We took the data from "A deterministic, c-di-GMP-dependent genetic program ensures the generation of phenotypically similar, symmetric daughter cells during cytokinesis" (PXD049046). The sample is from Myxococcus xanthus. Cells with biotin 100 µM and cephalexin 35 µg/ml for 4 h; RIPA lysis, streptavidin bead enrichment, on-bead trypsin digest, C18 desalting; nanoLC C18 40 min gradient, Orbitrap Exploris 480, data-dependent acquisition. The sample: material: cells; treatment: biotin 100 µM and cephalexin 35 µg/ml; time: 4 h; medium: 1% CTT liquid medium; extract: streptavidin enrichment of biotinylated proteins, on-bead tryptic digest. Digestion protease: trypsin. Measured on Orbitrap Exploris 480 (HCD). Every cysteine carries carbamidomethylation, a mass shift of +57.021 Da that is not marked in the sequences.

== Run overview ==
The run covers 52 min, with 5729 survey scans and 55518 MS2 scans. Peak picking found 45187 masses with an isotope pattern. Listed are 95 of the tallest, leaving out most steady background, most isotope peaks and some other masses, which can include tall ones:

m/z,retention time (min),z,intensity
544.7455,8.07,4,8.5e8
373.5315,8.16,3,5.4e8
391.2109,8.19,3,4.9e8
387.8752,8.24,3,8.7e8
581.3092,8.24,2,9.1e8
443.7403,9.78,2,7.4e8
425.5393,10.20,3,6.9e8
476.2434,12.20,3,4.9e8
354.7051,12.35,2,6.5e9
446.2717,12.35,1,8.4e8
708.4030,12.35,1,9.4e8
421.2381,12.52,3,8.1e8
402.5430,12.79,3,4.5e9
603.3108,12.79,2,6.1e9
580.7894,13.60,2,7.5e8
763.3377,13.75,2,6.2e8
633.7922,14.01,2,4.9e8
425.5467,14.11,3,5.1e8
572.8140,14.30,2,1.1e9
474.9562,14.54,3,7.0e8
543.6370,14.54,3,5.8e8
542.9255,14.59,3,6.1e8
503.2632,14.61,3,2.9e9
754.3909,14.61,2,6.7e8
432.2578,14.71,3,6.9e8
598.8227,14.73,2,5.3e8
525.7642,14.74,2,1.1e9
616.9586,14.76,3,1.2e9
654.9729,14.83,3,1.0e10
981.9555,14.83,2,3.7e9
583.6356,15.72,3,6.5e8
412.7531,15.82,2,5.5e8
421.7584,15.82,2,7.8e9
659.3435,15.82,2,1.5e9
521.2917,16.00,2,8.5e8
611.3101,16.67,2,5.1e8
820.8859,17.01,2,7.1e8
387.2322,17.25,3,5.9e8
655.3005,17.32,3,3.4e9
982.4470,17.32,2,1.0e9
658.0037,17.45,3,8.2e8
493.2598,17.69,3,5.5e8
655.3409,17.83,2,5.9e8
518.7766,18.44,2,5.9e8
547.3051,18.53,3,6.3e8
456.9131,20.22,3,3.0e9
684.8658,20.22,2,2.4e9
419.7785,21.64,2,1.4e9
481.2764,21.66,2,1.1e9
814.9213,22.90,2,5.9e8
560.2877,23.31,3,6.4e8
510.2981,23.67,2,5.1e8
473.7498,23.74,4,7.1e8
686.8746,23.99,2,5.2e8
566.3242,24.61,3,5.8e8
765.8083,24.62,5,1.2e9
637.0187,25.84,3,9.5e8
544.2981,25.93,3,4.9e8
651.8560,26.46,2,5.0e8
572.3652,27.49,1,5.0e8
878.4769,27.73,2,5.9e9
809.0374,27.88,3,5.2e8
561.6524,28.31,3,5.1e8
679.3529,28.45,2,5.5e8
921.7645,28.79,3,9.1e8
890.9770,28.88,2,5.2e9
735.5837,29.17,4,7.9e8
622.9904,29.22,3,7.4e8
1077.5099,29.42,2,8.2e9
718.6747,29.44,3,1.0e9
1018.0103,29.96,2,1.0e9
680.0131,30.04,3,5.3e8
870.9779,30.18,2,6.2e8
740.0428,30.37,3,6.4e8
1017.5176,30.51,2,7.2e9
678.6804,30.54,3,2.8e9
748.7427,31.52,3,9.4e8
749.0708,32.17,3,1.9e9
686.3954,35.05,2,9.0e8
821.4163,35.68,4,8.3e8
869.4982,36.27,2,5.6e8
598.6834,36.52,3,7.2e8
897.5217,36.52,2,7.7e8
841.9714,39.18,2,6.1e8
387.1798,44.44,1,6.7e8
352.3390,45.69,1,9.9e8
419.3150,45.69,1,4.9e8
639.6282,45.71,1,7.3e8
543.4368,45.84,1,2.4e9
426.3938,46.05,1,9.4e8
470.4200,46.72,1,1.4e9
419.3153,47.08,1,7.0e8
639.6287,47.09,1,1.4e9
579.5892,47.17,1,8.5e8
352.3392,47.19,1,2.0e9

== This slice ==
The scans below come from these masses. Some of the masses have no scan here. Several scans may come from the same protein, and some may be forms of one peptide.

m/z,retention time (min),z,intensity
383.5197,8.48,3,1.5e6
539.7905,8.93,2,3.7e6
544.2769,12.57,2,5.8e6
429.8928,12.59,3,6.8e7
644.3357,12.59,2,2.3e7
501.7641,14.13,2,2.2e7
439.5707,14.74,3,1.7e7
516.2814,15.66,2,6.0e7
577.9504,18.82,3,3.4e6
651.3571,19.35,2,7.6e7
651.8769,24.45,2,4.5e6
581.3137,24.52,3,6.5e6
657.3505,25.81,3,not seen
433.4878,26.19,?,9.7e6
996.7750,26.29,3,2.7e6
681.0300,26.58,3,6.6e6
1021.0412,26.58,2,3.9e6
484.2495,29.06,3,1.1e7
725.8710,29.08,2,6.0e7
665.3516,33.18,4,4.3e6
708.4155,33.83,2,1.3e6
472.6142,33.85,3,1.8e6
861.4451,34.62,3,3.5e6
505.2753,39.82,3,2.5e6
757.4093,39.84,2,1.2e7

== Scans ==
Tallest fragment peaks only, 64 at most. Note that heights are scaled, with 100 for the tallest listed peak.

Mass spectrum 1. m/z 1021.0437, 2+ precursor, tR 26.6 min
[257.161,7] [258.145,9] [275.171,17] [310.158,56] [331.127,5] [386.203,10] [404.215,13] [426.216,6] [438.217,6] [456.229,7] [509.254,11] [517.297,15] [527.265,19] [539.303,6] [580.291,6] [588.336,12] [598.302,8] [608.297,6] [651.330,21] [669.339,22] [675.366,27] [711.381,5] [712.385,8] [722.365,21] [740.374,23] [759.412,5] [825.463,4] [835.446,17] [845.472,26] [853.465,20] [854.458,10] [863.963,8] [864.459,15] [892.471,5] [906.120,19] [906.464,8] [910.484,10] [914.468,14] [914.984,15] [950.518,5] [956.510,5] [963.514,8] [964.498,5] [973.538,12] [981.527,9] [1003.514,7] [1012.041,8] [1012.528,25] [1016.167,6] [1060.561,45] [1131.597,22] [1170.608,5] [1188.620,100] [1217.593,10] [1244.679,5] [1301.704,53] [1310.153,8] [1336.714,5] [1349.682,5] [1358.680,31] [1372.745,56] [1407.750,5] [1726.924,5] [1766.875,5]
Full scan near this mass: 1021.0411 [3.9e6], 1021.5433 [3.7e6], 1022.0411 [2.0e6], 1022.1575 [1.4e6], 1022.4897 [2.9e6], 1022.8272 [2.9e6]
Top hit: AAATK[Biotin]ALGASQGLSALEQK (confidence 0.90)
Peak annotations: 275.17 -> y2, 404.22 -> y3, 517.30 -> y4, 588.34 -> y5, 675.37 -> y6, 845.47 -> y8, 973.54 -> y9, 1060.56 -> y10, 1131.60 -> y11, 1188.62 -> y12, 1301.70 -> y13, 1372.75 -> y14, 1726.92 -> y15, 863.96 -> y15 2+, 669.34 -> b5, 740.37 -> b6, 853.47 -> b7, 910.48 -> b8, 981.53 -> b9, 257.16 -> y2-H2O, 258.15 -> y2-NH3, 386.20 -> y3-H2O, 956.51 -> y9-NH3, 1170.61 -> y12-H2O, 651.33 -> b5-H2O, 722.37 -> b6-H2O, 835.45 -> b7-H2O, 892.47 -> b8-H2O, 963.51 -> b9-H2O, 964.50 -> b9-NH3, 1349.68 -> b13-NH3, 712.39 -> a6, 825.46 -> a7, 1012.04 -> parent-H2O 2+, 1012.53 -> parent-NH3 2+, 426.22 -> int K[Biotin]A, 438.22 -> int TK[Biotin]-H2O, 456.23 -> int TK[Biotin], 509.25 -> int ATK[Biotin]-H2O, 527.27 -> int ATK[Biotin], 539.30 -> int K[Biotin]AL, 598.30 -> int AATK[Biotin], 864.46 -> y15 2+ isotope

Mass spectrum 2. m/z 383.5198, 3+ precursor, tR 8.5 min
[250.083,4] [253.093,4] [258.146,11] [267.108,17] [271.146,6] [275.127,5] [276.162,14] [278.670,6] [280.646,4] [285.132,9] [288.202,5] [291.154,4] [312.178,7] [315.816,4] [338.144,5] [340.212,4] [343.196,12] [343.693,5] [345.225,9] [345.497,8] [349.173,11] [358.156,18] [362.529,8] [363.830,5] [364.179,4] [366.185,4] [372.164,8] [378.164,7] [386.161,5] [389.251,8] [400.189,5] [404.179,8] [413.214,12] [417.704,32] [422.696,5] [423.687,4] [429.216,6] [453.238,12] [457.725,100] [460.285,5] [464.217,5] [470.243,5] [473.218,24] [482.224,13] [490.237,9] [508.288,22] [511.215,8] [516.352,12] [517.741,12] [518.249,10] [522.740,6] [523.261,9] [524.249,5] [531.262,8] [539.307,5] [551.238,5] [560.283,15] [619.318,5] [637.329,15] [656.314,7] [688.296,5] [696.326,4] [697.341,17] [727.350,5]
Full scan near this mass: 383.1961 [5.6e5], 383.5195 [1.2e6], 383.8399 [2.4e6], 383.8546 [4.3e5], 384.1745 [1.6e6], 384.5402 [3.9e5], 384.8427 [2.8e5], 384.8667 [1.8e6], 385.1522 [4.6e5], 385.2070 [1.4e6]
Top hit: SFGGDEGRPAR (confidence 0.99)
Peak annotations: 278.67 -> y5 2+, 343.20 -> y6 2+, 429.22 -> y8 2+, 457.73 -> y9 2+, 531.26 -> y10 2+, 539.31 -> y5-NH3

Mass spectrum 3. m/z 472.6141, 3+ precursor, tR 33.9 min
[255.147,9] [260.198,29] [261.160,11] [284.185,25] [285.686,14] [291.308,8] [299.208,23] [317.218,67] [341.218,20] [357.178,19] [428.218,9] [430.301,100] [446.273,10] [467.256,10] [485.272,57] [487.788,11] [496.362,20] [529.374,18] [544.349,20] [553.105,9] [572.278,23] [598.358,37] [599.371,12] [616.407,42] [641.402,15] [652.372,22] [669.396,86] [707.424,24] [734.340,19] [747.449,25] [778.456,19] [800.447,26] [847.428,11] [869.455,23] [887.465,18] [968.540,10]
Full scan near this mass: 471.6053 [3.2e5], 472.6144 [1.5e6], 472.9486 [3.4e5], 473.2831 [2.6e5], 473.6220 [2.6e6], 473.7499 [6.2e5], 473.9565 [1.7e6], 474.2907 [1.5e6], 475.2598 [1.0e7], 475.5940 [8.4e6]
Top hit: KLNEIAMSVIGKI (confidence 0.99)
Peak annotations: 260.20 -> y2, 317.22 -> y3, 430.30 -> y4, 529.37 -> y5, 616.41 -> y6, 747.45 -> y7, 485.27 -> b4, 598.36 -> b5, 669.40 -> b6, 800.45 -> b7, 887.47 -> b8, 299.21 -> y3-H2O, 599.37 -> y6-NH3, 467.26 -> b4-H2O, 652.37 -> b6-NH3, 869.46 -> b8-H2O, 968.54 -> b9-H2O, 641.40 -> a6, 357.18 -> int LNE, 428.22 -> int NEIA

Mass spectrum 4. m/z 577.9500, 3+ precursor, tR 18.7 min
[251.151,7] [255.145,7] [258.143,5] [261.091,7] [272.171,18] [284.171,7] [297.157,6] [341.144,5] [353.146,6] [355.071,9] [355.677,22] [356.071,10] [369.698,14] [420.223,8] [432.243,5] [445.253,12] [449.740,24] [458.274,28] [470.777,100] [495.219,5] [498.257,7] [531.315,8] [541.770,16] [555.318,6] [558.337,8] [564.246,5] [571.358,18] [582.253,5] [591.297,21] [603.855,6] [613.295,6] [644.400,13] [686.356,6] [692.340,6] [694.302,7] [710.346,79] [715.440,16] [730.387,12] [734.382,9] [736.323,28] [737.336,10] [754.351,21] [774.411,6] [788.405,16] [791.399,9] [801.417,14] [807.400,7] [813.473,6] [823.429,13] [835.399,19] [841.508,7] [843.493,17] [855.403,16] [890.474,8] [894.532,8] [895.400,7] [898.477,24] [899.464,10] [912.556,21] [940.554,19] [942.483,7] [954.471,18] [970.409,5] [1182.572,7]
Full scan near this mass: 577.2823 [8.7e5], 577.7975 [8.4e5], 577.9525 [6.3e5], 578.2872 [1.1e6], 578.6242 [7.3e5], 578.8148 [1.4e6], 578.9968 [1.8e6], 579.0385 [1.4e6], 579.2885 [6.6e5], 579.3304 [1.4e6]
Top hit: KEPVTMEEGCLSVPR (confidence 0.90)
Peak annotations: 272.17 -> y2, 458.27 -> y4, 571.36 -> y5, 788.41 -> y7, 258.14 -> b2, 555.32 -> b5, 686.36 -> b6, 255.15 -> y2-NH3

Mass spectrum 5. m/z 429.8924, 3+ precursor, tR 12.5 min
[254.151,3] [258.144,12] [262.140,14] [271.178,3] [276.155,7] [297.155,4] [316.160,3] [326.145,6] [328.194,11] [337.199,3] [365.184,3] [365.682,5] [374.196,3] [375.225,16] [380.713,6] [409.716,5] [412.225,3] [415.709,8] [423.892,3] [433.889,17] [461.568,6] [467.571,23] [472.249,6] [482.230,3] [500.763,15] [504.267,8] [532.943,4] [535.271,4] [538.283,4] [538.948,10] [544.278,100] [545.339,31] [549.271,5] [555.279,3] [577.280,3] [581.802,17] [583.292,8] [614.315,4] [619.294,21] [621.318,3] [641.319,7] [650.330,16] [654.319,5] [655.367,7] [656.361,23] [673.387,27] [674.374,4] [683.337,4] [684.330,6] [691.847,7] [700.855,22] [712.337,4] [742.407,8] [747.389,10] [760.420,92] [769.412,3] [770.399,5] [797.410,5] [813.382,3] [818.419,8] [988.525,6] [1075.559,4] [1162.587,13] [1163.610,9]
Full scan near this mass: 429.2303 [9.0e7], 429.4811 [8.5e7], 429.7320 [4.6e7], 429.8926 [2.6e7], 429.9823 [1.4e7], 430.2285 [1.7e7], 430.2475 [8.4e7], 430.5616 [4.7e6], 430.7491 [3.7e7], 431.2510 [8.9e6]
Top hit: SLSGLTGPDRER (confidence 0.90)
Peak annotations: 365.18 -> y6 2+, 415.71 -> y7 2+, 472.25 -> y8 2+, 500.76 -> y9 2+, 544.28 -> y10 2+, 712.34 -> y6-NH3, 813.38 -> y7-NH3, 535.27 -> y10-H2O 2+, 423.89 -> parent-H2O 3+, 258.14 -> int LSG
Apparently also in the isolation window: VTITHSSGLAKDEVEK/4 at m/z 429.23, with 276.16 -> y2, 375.23 -> y3, 504.27 -> y4, 619.29 -> y5, 747.39 -> y6, 818.42 -> y7, 988.53 -> y9, 1075.56 -> y10, 1162.59 -> y11

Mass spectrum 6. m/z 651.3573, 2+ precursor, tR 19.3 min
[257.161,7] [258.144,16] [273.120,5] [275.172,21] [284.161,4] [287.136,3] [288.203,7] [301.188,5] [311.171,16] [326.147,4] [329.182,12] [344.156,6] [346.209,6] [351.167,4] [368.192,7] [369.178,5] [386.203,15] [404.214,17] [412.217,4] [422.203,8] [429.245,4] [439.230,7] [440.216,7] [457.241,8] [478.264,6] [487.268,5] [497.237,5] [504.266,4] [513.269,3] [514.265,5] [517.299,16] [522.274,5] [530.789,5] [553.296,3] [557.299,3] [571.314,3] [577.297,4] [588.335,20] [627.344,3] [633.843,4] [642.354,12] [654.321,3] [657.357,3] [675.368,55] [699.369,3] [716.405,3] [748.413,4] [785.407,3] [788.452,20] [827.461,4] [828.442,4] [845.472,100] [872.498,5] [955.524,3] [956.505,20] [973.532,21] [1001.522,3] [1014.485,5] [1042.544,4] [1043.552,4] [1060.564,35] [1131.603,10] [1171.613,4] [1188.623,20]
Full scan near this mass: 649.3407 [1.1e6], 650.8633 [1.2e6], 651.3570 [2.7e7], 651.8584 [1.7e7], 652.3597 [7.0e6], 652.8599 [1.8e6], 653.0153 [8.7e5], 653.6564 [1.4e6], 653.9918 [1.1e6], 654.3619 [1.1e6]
Compared with scan 1, this peptide measures about 739.37 Da lighter. Recurring here: that scan's y4, y5, y6, y8, y9, y10, y11 and y12.
Top hit: LGASQGLSALEQK (confidence 0.99)
Peak annotations: 275.17 -> y2, 404.21 -> y3, 517.30 -> y4, 588.34 -> y5, 675.37 -> y6, 788.45 -> y7, 845.47 -> y8, 973.53 -> y9, 487.27 -> y9 2+, 1060.56 -> y10, 530.79 -> y10 2+, 1131.60 -> y11, 1188.62 -> y12, 329.18 -> b4, 457.24 -> b5, 514.27 -> b6, 627.34 -> b7, 257.16 -> y2-H2O, 258.14 -> y2-NH3, 386.20 -> y3-H2O, 571.31 -> y5-NH3, 657.36 -> y6-H2O, 827.46 -> y8-H2O, 828.44 -> y8-NH3, 955.52 -> y9-H2O, 956.51 -> y9-NH3, 478.26 -> y9-H2O 2+, 1042.54 -> y10-H2O, 522.27 -> y10-NH3 2+, 557.30 -> y11-H2O 2+, 311.17 -> b4-H2O, 439.23 -> b5-H2O, 440.22 -> b5-NH3, 497.24 -> b6-NH3, 301.19 -> a4, 429.25 -> a5, 642.35 -> parent-H2O 2+, 273.12 -> int SQG, 287.14 -> int ASQ, 344.16 -> int GASQ, 1043.55 -> y10-H2O isotope

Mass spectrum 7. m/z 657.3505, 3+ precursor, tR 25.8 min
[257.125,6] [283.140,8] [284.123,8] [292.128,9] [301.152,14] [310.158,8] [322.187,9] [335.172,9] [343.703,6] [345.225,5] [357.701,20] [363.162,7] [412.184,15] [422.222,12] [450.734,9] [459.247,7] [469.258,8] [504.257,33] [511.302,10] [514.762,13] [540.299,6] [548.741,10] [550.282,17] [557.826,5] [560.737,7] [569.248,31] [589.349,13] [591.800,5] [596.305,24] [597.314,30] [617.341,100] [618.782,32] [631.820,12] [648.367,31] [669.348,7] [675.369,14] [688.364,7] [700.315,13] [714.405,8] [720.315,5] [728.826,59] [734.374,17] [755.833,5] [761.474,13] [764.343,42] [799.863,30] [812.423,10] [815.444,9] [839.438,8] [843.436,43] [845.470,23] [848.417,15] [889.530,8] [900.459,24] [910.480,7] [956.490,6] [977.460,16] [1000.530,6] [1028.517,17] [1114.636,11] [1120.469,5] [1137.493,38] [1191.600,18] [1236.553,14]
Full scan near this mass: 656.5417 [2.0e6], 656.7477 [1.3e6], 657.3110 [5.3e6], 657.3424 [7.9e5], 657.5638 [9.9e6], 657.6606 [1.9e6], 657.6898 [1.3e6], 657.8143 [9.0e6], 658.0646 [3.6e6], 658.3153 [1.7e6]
Top hit: AATK[Biotin]ALGASQGLSALEQK (confidence 0.40)
Peak annotations: 675.37 -> y6, 845.47 -> y8, 335.17 -> b5 2+, 839.44 -> b7, 910.48 -> b8, 591.80 -> b11 2+

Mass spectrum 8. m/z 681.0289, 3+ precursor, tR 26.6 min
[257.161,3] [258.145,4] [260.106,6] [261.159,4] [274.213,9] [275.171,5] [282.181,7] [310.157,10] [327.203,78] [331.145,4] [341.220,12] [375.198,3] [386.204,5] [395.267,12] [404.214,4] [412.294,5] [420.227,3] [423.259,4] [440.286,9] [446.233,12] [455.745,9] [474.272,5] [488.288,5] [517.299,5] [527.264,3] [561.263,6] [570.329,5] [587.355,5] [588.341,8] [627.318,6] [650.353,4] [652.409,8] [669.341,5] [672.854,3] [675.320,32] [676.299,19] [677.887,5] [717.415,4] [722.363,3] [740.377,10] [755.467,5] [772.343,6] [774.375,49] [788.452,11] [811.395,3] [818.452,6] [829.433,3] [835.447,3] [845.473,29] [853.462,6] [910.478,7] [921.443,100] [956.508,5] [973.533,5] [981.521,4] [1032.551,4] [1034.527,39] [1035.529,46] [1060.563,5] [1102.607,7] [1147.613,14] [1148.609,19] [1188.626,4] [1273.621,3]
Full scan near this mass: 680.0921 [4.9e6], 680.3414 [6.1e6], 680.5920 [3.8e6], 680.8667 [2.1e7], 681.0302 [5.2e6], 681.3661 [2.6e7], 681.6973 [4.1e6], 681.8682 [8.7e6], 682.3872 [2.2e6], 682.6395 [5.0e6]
The same neutral mass as scan 1, in a different charge state and at about the same time. The peaks in common include that scan's y2, y3, y4, y5, y8, y9, y10 and y12.
Top hit: AAATK[Biotin]ALGASQGLSALEQK (confidence 0.90)
Peak annotations: 275.17 -> y2, 404.21 -> y3, 517.30 -> y4, 588.34 -> y5, 788.45 -> y7, 845.47 -> y8, 973.53 -> y9, 1060.56 -> y10, 1188.63 -> y12, 669.34 -> b5, 740.38 -> b6, 853.46 -> b7, 910.48 -> b8, 455.75 -> b8 2+, 981.52 -> b9, 627.32 -> b12 2+, 257.16 -> y2-H2O, 258.15 -> y2-NH3, 386.20 -> y3-H2O, 570.33 -> y5-H2O, 956.51 -> y9-NH3, 722.36 -> b6-H2O, 835.45 -> b7-H2O, 527.26 -> int ATK[Biotin]

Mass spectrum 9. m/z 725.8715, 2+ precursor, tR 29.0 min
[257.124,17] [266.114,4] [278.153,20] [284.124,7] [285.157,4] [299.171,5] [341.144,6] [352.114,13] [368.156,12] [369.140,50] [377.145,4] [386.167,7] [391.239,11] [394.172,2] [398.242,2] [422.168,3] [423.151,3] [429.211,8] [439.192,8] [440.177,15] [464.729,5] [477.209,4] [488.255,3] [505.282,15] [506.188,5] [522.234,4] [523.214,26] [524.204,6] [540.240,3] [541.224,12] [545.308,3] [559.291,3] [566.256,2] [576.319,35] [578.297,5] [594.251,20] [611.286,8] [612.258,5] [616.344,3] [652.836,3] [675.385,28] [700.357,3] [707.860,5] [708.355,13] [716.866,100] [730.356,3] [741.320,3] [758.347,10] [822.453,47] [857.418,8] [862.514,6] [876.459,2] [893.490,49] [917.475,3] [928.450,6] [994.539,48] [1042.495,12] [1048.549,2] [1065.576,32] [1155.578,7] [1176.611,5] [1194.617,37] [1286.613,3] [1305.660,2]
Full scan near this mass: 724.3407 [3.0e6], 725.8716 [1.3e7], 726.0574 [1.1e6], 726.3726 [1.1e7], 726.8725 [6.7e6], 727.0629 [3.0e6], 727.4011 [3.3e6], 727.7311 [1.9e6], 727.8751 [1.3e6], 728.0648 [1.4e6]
Top hit: QQEATAFVANLMK (confidence 0.99)
Peak annotations: 278.15 -> y2, 391.24 -> y3, 505.28 -> y4, 576.32 -> y5, 675.39 -> y6, 822.45 -> y7, 893.49 -> y8, 994.54 -> y9, 1065.58 -> y10, 1194.62 -> y11, 257.12 -> b2, 386.17 -> b3, 488.26 -> y4-NH3, 559.29 -> y5-NH3, 876.46 -> y8-NH3, 1048.55 -> y10-NH3, 1176.61 -> y11-H2O, 1305.66 -> y12-NH3, 652.84 -> y12-H2O 2+, 368.16 -> b3-H2O, 369.14 -> b3-NH3, 439.19 -> b4-H2O, 440.18 -> b4-NH3, 540.24 -> b5-H2O, 541.22 -> b5-NH3, 612.26 -> b6-NH3, 758.35 -> b7-H2O, 857.42 -> b8-H2O, 928.45 -> b9-H2O, 1042.50 -> b10-H2O, 1155.58 -> b11-H2O, 1286.61 -> b12-H2O, 716.87 -> parent-H2O 2+, 285.16 -> int VAN, 299.17 -> int ANL, 398.24 -> int VANL

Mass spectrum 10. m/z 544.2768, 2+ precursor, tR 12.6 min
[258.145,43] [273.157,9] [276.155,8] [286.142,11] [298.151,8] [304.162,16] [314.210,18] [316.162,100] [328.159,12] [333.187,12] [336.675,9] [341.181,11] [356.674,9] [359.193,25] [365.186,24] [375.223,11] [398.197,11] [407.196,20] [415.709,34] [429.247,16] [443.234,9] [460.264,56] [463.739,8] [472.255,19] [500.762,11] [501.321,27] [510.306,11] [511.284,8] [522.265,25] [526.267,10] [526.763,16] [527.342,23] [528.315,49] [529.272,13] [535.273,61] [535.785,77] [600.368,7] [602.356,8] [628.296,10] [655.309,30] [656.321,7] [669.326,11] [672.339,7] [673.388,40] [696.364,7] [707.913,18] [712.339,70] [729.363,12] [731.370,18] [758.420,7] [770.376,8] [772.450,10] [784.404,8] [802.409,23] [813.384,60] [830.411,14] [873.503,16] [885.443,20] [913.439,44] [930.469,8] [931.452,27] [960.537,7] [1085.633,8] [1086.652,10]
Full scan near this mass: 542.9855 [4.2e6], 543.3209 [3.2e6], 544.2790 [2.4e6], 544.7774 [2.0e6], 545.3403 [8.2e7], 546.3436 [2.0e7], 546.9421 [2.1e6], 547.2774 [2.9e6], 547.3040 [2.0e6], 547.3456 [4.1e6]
Against scan 5, this peptide measures about 200.12 Da lighter. The two peak together, so the shorter may have broken off the longer in the ion source. Shared peaks include that scan's y6 2+, y7 2+, y8 2+ and y9 2+.
Top hit: SGLTGPDRER (confidence 0.99)
Peak annotations: 304.16 -> y2, 460.26 -> y3, 672.34 -> y5, 336.68 -> y5 2+, 729.36 -> y6, 365.19 -> y6 2+, 830.41 -> y7, 415.71 -> y7 2+, 472.26 -> y8 2+, 500.76 -> y9 2+, 258.15 -> b3, 359.19 -> b4, 628.30 -> b7, 784.40 -> b8, 913.44 -> b9, 443.23 -> y3-NH3, 655.31 -> y5-NH3, 328.16 -> y5-NH3 2+, 712.34 -> y6-NH3, 356.67 -> y6-NH3 2+, 813.38 -> y7-NH3, 407.20 -> y7-NH3 2+, 463.74 -> y8-NH3 2+, 341.18 -> b4-H2O, 885.44 -> a9, 535.27 -> parent-H2O 2+

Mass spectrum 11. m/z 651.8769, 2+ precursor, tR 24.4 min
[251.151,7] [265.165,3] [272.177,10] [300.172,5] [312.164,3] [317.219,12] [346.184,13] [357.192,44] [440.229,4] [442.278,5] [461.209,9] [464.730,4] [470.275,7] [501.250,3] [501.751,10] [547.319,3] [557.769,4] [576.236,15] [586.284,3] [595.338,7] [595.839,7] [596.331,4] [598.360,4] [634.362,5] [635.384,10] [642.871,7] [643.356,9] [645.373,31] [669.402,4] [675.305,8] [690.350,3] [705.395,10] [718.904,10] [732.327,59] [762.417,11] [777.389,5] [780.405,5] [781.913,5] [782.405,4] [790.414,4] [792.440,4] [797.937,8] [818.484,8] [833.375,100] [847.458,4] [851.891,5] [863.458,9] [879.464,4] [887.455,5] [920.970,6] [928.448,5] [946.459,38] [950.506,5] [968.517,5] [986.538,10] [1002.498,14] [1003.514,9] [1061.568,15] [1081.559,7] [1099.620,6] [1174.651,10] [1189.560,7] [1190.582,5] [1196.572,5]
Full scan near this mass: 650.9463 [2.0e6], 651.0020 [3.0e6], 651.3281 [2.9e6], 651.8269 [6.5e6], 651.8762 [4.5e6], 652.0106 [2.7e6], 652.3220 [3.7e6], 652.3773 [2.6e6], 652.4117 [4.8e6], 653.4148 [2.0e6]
Compared with scan 3, this peptide measures about 113.08 Da lighter. The peaks in common include that scan's b5 and b6. Moved by the same mass: that scan's y4 to 317.22 (y3 here), y7 to 634.36 (y6 here).
Top hit: KLNEIAMSVIGK (confidence 0.99)
Peak annotations: 317.22 -> y3, 634.36 -> y6, 705.40 -> y7, 818.48 -> y8, 1061.57 -> y10, 1174.65 -> y11, 598.36 -> b5, 669.40 -> b6, 986.54 -> b9, 1099.62 -> b10, 968.52 -> b9-H2O, 642.87 -> parent-H2O 2+
Apparently also in the isolation window: LGWLTGVDDNGR/2 at m/z 651.83, with 346.18 -> y3, 357.19 -> b3, 461.21 -> y4, 470.28 -> b4, 576.24 -> y5, 675.31 -> y6, 732.33 -> y7, 833.38 -> y8, 946.46 -> y9, 1189.56 -> y11

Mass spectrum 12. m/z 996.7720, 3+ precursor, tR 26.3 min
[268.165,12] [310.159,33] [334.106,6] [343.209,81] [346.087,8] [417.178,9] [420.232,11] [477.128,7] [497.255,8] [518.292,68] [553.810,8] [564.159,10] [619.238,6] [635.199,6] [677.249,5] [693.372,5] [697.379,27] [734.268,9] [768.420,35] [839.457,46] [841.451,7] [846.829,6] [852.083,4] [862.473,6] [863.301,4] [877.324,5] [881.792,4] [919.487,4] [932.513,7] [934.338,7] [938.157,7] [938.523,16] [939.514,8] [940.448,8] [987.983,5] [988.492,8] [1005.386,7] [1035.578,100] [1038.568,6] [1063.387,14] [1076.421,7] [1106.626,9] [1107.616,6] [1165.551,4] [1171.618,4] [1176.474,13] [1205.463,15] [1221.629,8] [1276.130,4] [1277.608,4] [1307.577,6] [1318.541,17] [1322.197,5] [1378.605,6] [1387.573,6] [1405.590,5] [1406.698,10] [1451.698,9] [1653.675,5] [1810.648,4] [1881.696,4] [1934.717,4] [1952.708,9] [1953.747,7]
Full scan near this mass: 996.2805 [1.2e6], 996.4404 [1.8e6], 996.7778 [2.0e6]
Top hit: AAPGFDSDDEAELSMDDDAPVAAK[Biotin]PAR as its M+1 isotope (confidence 0.90)
Peak annotations: 343.21 -> y3, 697.38 -> y4, 768.42 -> y5, 839.46 -> y6, 420.23 -> y6 2+, 938.52 -> y7, 1035.58 -> y8, 518.29 -> y8 2+, 1106.63 -> y9, 553.81 -> y9 2+, 1221.63 -> y10, 1451.70 -> y12, 1005.39 -> b10, 1076.42 -> b11, 1205.46 -> b12, 1318.54 -> b13, 1405.59 -> b14, 1881.70 -> b18, 1952.71 -> b19, 1387.57 -> b14-H2O, 1934.72 -> b19-H2O, 268.17 -> int APV, 334.11 -> int SMD, 346.09 -> int DDD, 417.18 -> int PGFD, 477.13 -> int MDDD, 497.26 -> int AAK[Biotin], 619.24 -> int PGFDSD, 693.37 -> int PVAAK[Biotin]

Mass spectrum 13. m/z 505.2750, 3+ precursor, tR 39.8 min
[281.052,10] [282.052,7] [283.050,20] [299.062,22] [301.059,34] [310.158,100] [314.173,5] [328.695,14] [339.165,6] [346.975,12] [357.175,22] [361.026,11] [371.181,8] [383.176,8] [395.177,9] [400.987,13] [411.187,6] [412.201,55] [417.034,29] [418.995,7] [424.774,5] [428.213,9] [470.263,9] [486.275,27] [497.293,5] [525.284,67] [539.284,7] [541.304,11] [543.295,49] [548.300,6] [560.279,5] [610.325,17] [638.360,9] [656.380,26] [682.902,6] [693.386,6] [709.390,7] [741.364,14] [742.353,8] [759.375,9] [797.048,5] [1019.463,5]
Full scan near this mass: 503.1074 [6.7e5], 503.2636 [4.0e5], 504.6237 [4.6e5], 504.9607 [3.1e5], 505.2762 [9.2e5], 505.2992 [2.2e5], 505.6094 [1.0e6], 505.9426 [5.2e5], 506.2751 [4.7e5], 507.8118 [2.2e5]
Top hit: LNEIAMSVIGK[Biotin]I (confidence 0.90)
Peak annotations: 486.28 -> y2, 543.30 -> y3, 656.38 -> y4, 328.70 -> y4 2+, 357.18 -> b3, 470.26 -> b4, 541.30 -> b5, 759.38 -> b7, 525.28 -> y3-H2O, 339.17 -> b3-H2O, 741.36 -> b7-H2O, 742.35 -> b7-NH3, 314.17 -> int EIA, 428.21 -> int NEIA

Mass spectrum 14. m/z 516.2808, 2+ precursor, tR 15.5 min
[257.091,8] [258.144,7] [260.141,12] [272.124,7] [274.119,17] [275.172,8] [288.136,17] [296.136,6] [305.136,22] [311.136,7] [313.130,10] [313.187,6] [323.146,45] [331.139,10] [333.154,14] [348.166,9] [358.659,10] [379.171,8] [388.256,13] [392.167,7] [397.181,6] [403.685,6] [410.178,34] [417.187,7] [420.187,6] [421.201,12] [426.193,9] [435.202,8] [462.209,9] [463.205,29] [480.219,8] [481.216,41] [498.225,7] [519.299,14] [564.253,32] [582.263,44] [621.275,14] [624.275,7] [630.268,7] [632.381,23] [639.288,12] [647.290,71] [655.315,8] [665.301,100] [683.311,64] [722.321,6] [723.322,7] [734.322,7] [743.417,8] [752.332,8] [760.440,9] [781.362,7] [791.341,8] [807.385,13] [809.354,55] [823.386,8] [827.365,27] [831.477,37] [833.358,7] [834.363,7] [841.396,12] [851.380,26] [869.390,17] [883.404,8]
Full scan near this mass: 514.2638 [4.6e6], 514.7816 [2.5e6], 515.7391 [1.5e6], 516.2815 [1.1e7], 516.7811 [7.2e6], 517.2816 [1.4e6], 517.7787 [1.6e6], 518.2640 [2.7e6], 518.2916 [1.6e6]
Top hit: AEAQLMLQK (confidence 0.90)
Peak annotations: 275.17 -> y2, 388.26 -> y3, 519.30 -> y4, 632.38 -> y5, 760.44 -> y6, 831.48 -> y7, 272.12 -> b3, 258.14 -> y2-NH3, 743.42 -> y6-NH3

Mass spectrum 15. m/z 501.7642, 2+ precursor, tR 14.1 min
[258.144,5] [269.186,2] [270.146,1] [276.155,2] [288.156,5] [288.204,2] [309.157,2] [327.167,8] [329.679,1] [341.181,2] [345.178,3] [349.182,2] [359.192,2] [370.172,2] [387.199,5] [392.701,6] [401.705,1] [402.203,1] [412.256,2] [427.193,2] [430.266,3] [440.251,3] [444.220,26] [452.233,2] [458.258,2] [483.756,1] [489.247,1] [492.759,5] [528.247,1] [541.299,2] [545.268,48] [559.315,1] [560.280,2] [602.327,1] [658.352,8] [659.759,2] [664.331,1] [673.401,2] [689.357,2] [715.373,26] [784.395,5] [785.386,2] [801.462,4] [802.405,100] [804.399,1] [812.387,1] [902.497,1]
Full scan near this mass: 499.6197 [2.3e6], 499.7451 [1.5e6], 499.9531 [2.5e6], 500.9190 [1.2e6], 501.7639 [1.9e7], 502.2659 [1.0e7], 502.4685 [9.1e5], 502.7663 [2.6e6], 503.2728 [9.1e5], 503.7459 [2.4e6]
Top hit: SLSGLTGPDR (confidence 0.99)
Peak annotations: 387.20 -> y3, 444.22 -> y4, 545.27 -> y5, 658.35 -> y6, 329.68 -> y6 2+, 715.37 -> y7, 802.41 -> y8, 401.71 -> y8 2+, 288.16 -> b3, 345.18 -> b4, 458.26 -> b5, 559.32 -> b6, 370.17 -> y3-NH3, 427.19 -> y4-NH3, 528.25 -> y5-NH3, 349.18 -> y7-H2O 2+, 784.40 -> y8-H2O, 785.39 -> y8-NH3, 392.70 -> y8-H2O 2+, 270.15 -> b3-H2O, 327.17 -> b4-H2O, 440.25 -> b5-H2O, 541.30 -> b6-H2O, 430.27 -> a5, 492.76 -> parent-H2O 2+, 258.14 -> int LSG, 359.19 -> int SGLT

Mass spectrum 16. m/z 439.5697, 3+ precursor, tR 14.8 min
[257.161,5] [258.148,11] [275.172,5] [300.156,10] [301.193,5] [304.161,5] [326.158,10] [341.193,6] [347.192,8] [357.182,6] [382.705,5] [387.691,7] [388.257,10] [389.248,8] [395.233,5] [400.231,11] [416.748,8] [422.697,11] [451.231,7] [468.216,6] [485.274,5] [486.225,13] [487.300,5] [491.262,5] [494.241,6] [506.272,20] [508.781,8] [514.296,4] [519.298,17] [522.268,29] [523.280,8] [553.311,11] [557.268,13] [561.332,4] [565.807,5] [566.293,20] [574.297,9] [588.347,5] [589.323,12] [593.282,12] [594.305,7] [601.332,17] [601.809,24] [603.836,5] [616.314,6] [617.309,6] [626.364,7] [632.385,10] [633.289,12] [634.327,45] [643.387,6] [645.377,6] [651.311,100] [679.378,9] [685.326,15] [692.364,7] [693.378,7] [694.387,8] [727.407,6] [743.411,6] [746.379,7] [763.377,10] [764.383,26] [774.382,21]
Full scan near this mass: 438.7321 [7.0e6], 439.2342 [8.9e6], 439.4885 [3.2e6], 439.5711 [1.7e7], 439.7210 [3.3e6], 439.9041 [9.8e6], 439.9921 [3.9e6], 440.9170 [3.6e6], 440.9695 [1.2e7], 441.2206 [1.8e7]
Against scan 14, the neutral mass is about 285.14 Da heavier. The peaks in common include that scan's y2, y3, y4 and y5. Shifted by that mass: that scan's b3 to 557.27 (b5 here).
Top hit: ERAEAQLMLQK (confidence 0.99)
Peak annotations: 275.17 -> y2, 388.26 -> y3, 519.30 -> y4, 632.39 -> y5, 357.18 -> b3, 486.23 -> b4, 557.27 -> b5, 685.33 -> b6, 257.16 -> y2-H2O, 258.15 -> y2-NH3, 743.41 -> y6-NH3, 468.22 -> b4-H2O

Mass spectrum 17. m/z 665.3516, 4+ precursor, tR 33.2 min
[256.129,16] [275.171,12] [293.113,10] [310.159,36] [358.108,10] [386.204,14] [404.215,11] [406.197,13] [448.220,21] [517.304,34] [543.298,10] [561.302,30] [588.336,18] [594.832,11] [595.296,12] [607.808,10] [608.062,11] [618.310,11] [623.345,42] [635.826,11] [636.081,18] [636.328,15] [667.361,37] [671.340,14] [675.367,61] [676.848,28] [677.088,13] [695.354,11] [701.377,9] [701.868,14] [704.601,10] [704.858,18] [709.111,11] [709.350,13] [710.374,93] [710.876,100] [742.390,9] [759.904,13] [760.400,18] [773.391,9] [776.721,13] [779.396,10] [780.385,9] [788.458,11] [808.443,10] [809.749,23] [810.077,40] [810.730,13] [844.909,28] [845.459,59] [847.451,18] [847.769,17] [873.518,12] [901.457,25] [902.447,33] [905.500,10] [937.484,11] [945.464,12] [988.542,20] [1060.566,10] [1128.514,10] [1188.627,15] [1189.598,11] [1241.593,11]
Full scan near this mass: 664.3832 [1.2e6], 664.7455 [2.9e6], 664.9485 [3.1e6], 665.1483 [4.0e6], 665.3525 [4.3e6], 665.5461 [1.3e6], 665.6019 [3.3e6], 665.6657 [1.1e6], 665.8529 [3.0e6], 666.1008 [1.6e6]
Top hit: TTATTAAAAATK[Biotin]ALGASQGLSALEQK (confidence 0.40)
Peak annotations: 275.17 -> y2, 404.22 -> y3, 517.30 -> y4, 588.34 -> y5, 675.37 -> y6, 788.46 -> y7, 1060.57 -> y10, 1188.63 -> y12, 618.31 -> b7, 386.20 -> y3-H2O, 256.13 -> b3-H2O, 671.34 -> b8-H2O

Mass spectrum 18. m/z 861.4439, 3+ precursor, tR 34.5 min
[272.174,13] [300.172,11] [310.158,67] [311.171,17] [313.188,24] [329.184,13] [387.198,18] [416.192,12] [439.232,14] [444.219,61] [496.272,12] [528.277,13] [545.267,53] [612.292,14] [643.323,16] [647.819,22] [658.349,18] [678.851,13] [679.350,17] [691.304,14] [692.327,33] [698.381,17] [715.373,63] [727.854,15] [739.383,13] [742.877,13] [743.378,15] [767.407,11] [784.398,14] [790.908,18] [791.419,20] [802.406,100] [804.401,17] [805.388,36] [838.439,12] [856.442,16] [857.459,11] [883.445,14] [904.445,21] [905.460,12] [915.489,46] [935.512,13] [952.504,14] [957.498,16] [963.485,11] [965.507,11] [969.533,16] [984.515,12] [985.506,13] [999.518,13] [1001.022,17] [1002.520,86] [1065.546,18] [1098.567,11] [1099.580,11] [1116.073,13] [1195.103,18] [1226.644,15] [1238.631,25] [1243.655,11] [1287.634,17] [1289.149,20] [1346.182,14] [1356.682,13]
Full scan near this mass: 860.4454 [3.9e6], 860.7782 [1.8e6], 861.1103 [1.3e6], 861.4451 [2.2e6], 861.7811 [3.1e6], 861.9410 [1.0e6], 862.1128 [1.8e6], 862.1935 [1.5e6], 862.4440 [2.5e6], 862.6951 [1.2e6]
Relative to scan 15, the neutral mass is about 1579.80 Da heavier. Recurring here: that scan's y3, y4, y5, y6, y7 and y8.
Top hit: ALGASQGLSALEQK[Biotin]SLSGLTGPDR (confidence 0.90)
Peak annotations: 387.20 -> y3, 444.22 -> y4, 545.27 -> y5, 658.35 -> y6, 715.37 -> y7, 802.41 -> y8, 915.49 -> y9, 1002.52 -> y10, 1356.68 -> y11, 678.85 -> y11 2+, 742.88 -> y12 2+, 999.52 -> y17 2+, 313.19 -> b4, 528.28 -> b6, 698.38 -> b8, 856.44 -> b10, 969.53 -> b11, 1098.57 -> b12, 1226.64 -> b13, 790.91 -> b14 2+, 784.40 -> y8-H2O, 984.52 -> y10-H2O, 767.41 -> b9-H2O, 838.44 -> b10-H2O, 952.50 -> b11-NH3, 329.18 -> int LGAS, 679.35 -> y11 2+ isotope, 743.38 -> y12 2+ isotope

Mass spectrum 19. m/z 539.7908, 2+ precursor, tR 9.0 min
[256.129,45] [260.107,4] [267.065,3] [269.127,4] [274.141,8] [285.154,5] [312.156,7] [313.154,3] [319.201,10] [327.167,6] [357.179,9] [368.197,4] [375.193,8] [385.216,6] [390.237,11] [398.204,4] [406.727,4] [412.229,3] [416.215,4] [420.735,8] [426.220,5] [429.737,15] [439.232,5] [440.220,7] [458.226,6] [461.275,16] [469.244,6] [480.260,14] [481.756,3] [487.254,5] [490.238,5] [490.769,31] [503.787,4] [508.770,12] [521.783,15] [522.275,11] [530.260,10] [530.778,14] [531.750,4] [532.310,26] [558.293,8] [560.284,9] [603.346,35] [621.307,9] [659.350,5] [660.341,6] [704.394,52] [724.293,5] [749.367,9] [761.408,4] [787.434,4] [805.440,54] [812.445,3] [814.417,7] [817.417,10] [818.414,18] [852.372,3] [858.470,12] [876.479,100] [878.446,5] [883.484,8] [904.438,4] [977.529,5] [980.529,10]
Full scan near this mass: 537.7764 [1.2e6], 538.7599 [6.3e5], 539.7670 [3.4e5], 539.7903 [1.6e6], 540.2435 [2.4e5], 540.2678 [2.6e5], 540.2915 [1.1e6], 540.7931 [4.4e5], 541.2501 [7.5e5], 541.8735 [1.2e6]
Top hit: TTATTAAAAATK (confidence 0.99)
Peak annotations: 319.20 -> y3, 390.24 -> y4, 461.28 -> y5, 532.31 -> y6, 603.35 -> y7, 704.39 -> y8, 805.44 -> y9, 876.48 -> y10, 977.53 -> y11, 274.14 -> b3, 375.19 -> b4, 787.43 -> y9-H2O, 858.47 -> y10-H2O, 429.74 -> y10-H2O 2+, 480.26 -> y11-H2O 2+, 256.13 -> b3-H2O, 357.18 -> b4-H2O, 458.23 -> b5-H2O, 530.78 -> parent-H2O 2+

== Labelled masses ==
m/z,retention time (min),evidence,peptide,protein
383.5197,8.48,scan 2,SFGGDEGRPAR,rluB
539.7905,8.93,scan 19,TTATTAAAAATK,Uncharacterized protein (A0A4Y6BMN2)
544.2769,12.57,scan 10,SGLTGPDRER,Uncharacterized protein (A0A4Y6BMN2)
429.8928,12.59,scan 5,SLSGLTGPDRER,Uncharacterized protein (A0A4Y6BMN2)
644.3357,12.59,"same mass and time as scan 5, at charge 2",SLSGLTGPDRER,Uncharacterized protein (A0A4Y6BMN2)
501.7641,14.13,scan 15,SLSGLTGPDR,Uncharacterized protein (A0A4Y6BMN2)
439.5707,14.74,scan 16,ERAEAQLMLQK,Uncharacterized protein (A0A4Y6BMN2)
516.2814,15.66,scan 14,AEAQLMLQK,Uncharacterized protein (A0A4Y6BMN2)
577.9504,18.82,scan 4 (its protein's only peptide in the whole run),KEPVTMEEGCLSVPR,def (rests on one peptide)
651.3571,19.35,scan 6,LGASQGLSALEQK,Uncharacterized protein (A0A4Y6BMN2)
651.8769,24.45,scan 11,KLNEIAMSVIGK,Uncharacterized protein (A0A4Y6BMN2)
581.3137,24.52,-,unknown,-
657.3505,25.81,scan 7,AATK[Biotin]ALGASQGLSALEQK (only a guess),"Uncharacterized protein (A0A4Y6BMN2), if the peptide is right"
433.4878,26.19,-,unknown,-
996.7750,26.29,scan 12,AAPGFDSDDEAELSMDDDAPVAAK[Biotin]PAR as its M+1 isotope,rluB
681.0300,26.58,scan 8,AAATK[Biotin]ALGASQGLSALEQK,Uncharacterized protein (A0A4Y6BMN2)
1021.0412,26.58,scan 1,AAATK[Biotin]ALGASQGLSALEQK,Uncharacterized protein (A0A4Y6BMN2)
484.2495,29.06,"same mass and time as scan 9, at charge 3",QQEATAFVANLMK,Uncharacterized protein (A0A4Y6BMN2)
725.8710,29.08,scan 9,QQEATAFVANLMK,Uncharacterized protein (A0A4Y6BMN2)
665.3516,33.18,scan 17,TTATTAAAAATK[Biotin]ALGASQGLSALEQK (only a guess),"Uncharacterized protein (A0A4Y6BMN2), if the peptide is right"
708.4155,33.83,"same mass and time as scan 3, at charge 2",KLNEIAMSVIGKI,Uncharacterized protein (A0A4Y6BMN2)
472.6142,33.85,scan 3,KLNEIAMSVIGKI,Uncharacterized protein (A0A4Y6BMN2)
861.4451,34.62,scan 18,ALGASQGLSALEQK[Biotin]SLSGLTGPDR,Uncharacterized protein (A0A4Y6BMN2)
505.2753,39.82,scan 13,LNEIAMSVIGK[Biotin]I,Uncharacterized protein (A0A4Y6BMN2)
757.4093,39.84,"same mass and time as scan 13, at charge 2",LNEIAMSVIGK[Biotin]I,Uncharacterized protein (A0A4Y6BMN2)

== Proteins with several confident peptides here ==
- Scans 1, 3, 5, 6, 8, 9, 10, 11, 13, 14, 15, 16, 18 and 19: 13 peptides of Uncharacterized protein (BHS09_11790, A0A4Y6BMN2). These scans cover residues 2-74 of its 74 residues. Scans 7 and 17 may belong here too.
- Scans 2 and 12: 2 peptides of Pseudouridine synthase (rluB, Q1D5Q2). These scans cover residues 260-286 and 372-382 of its 745 residues.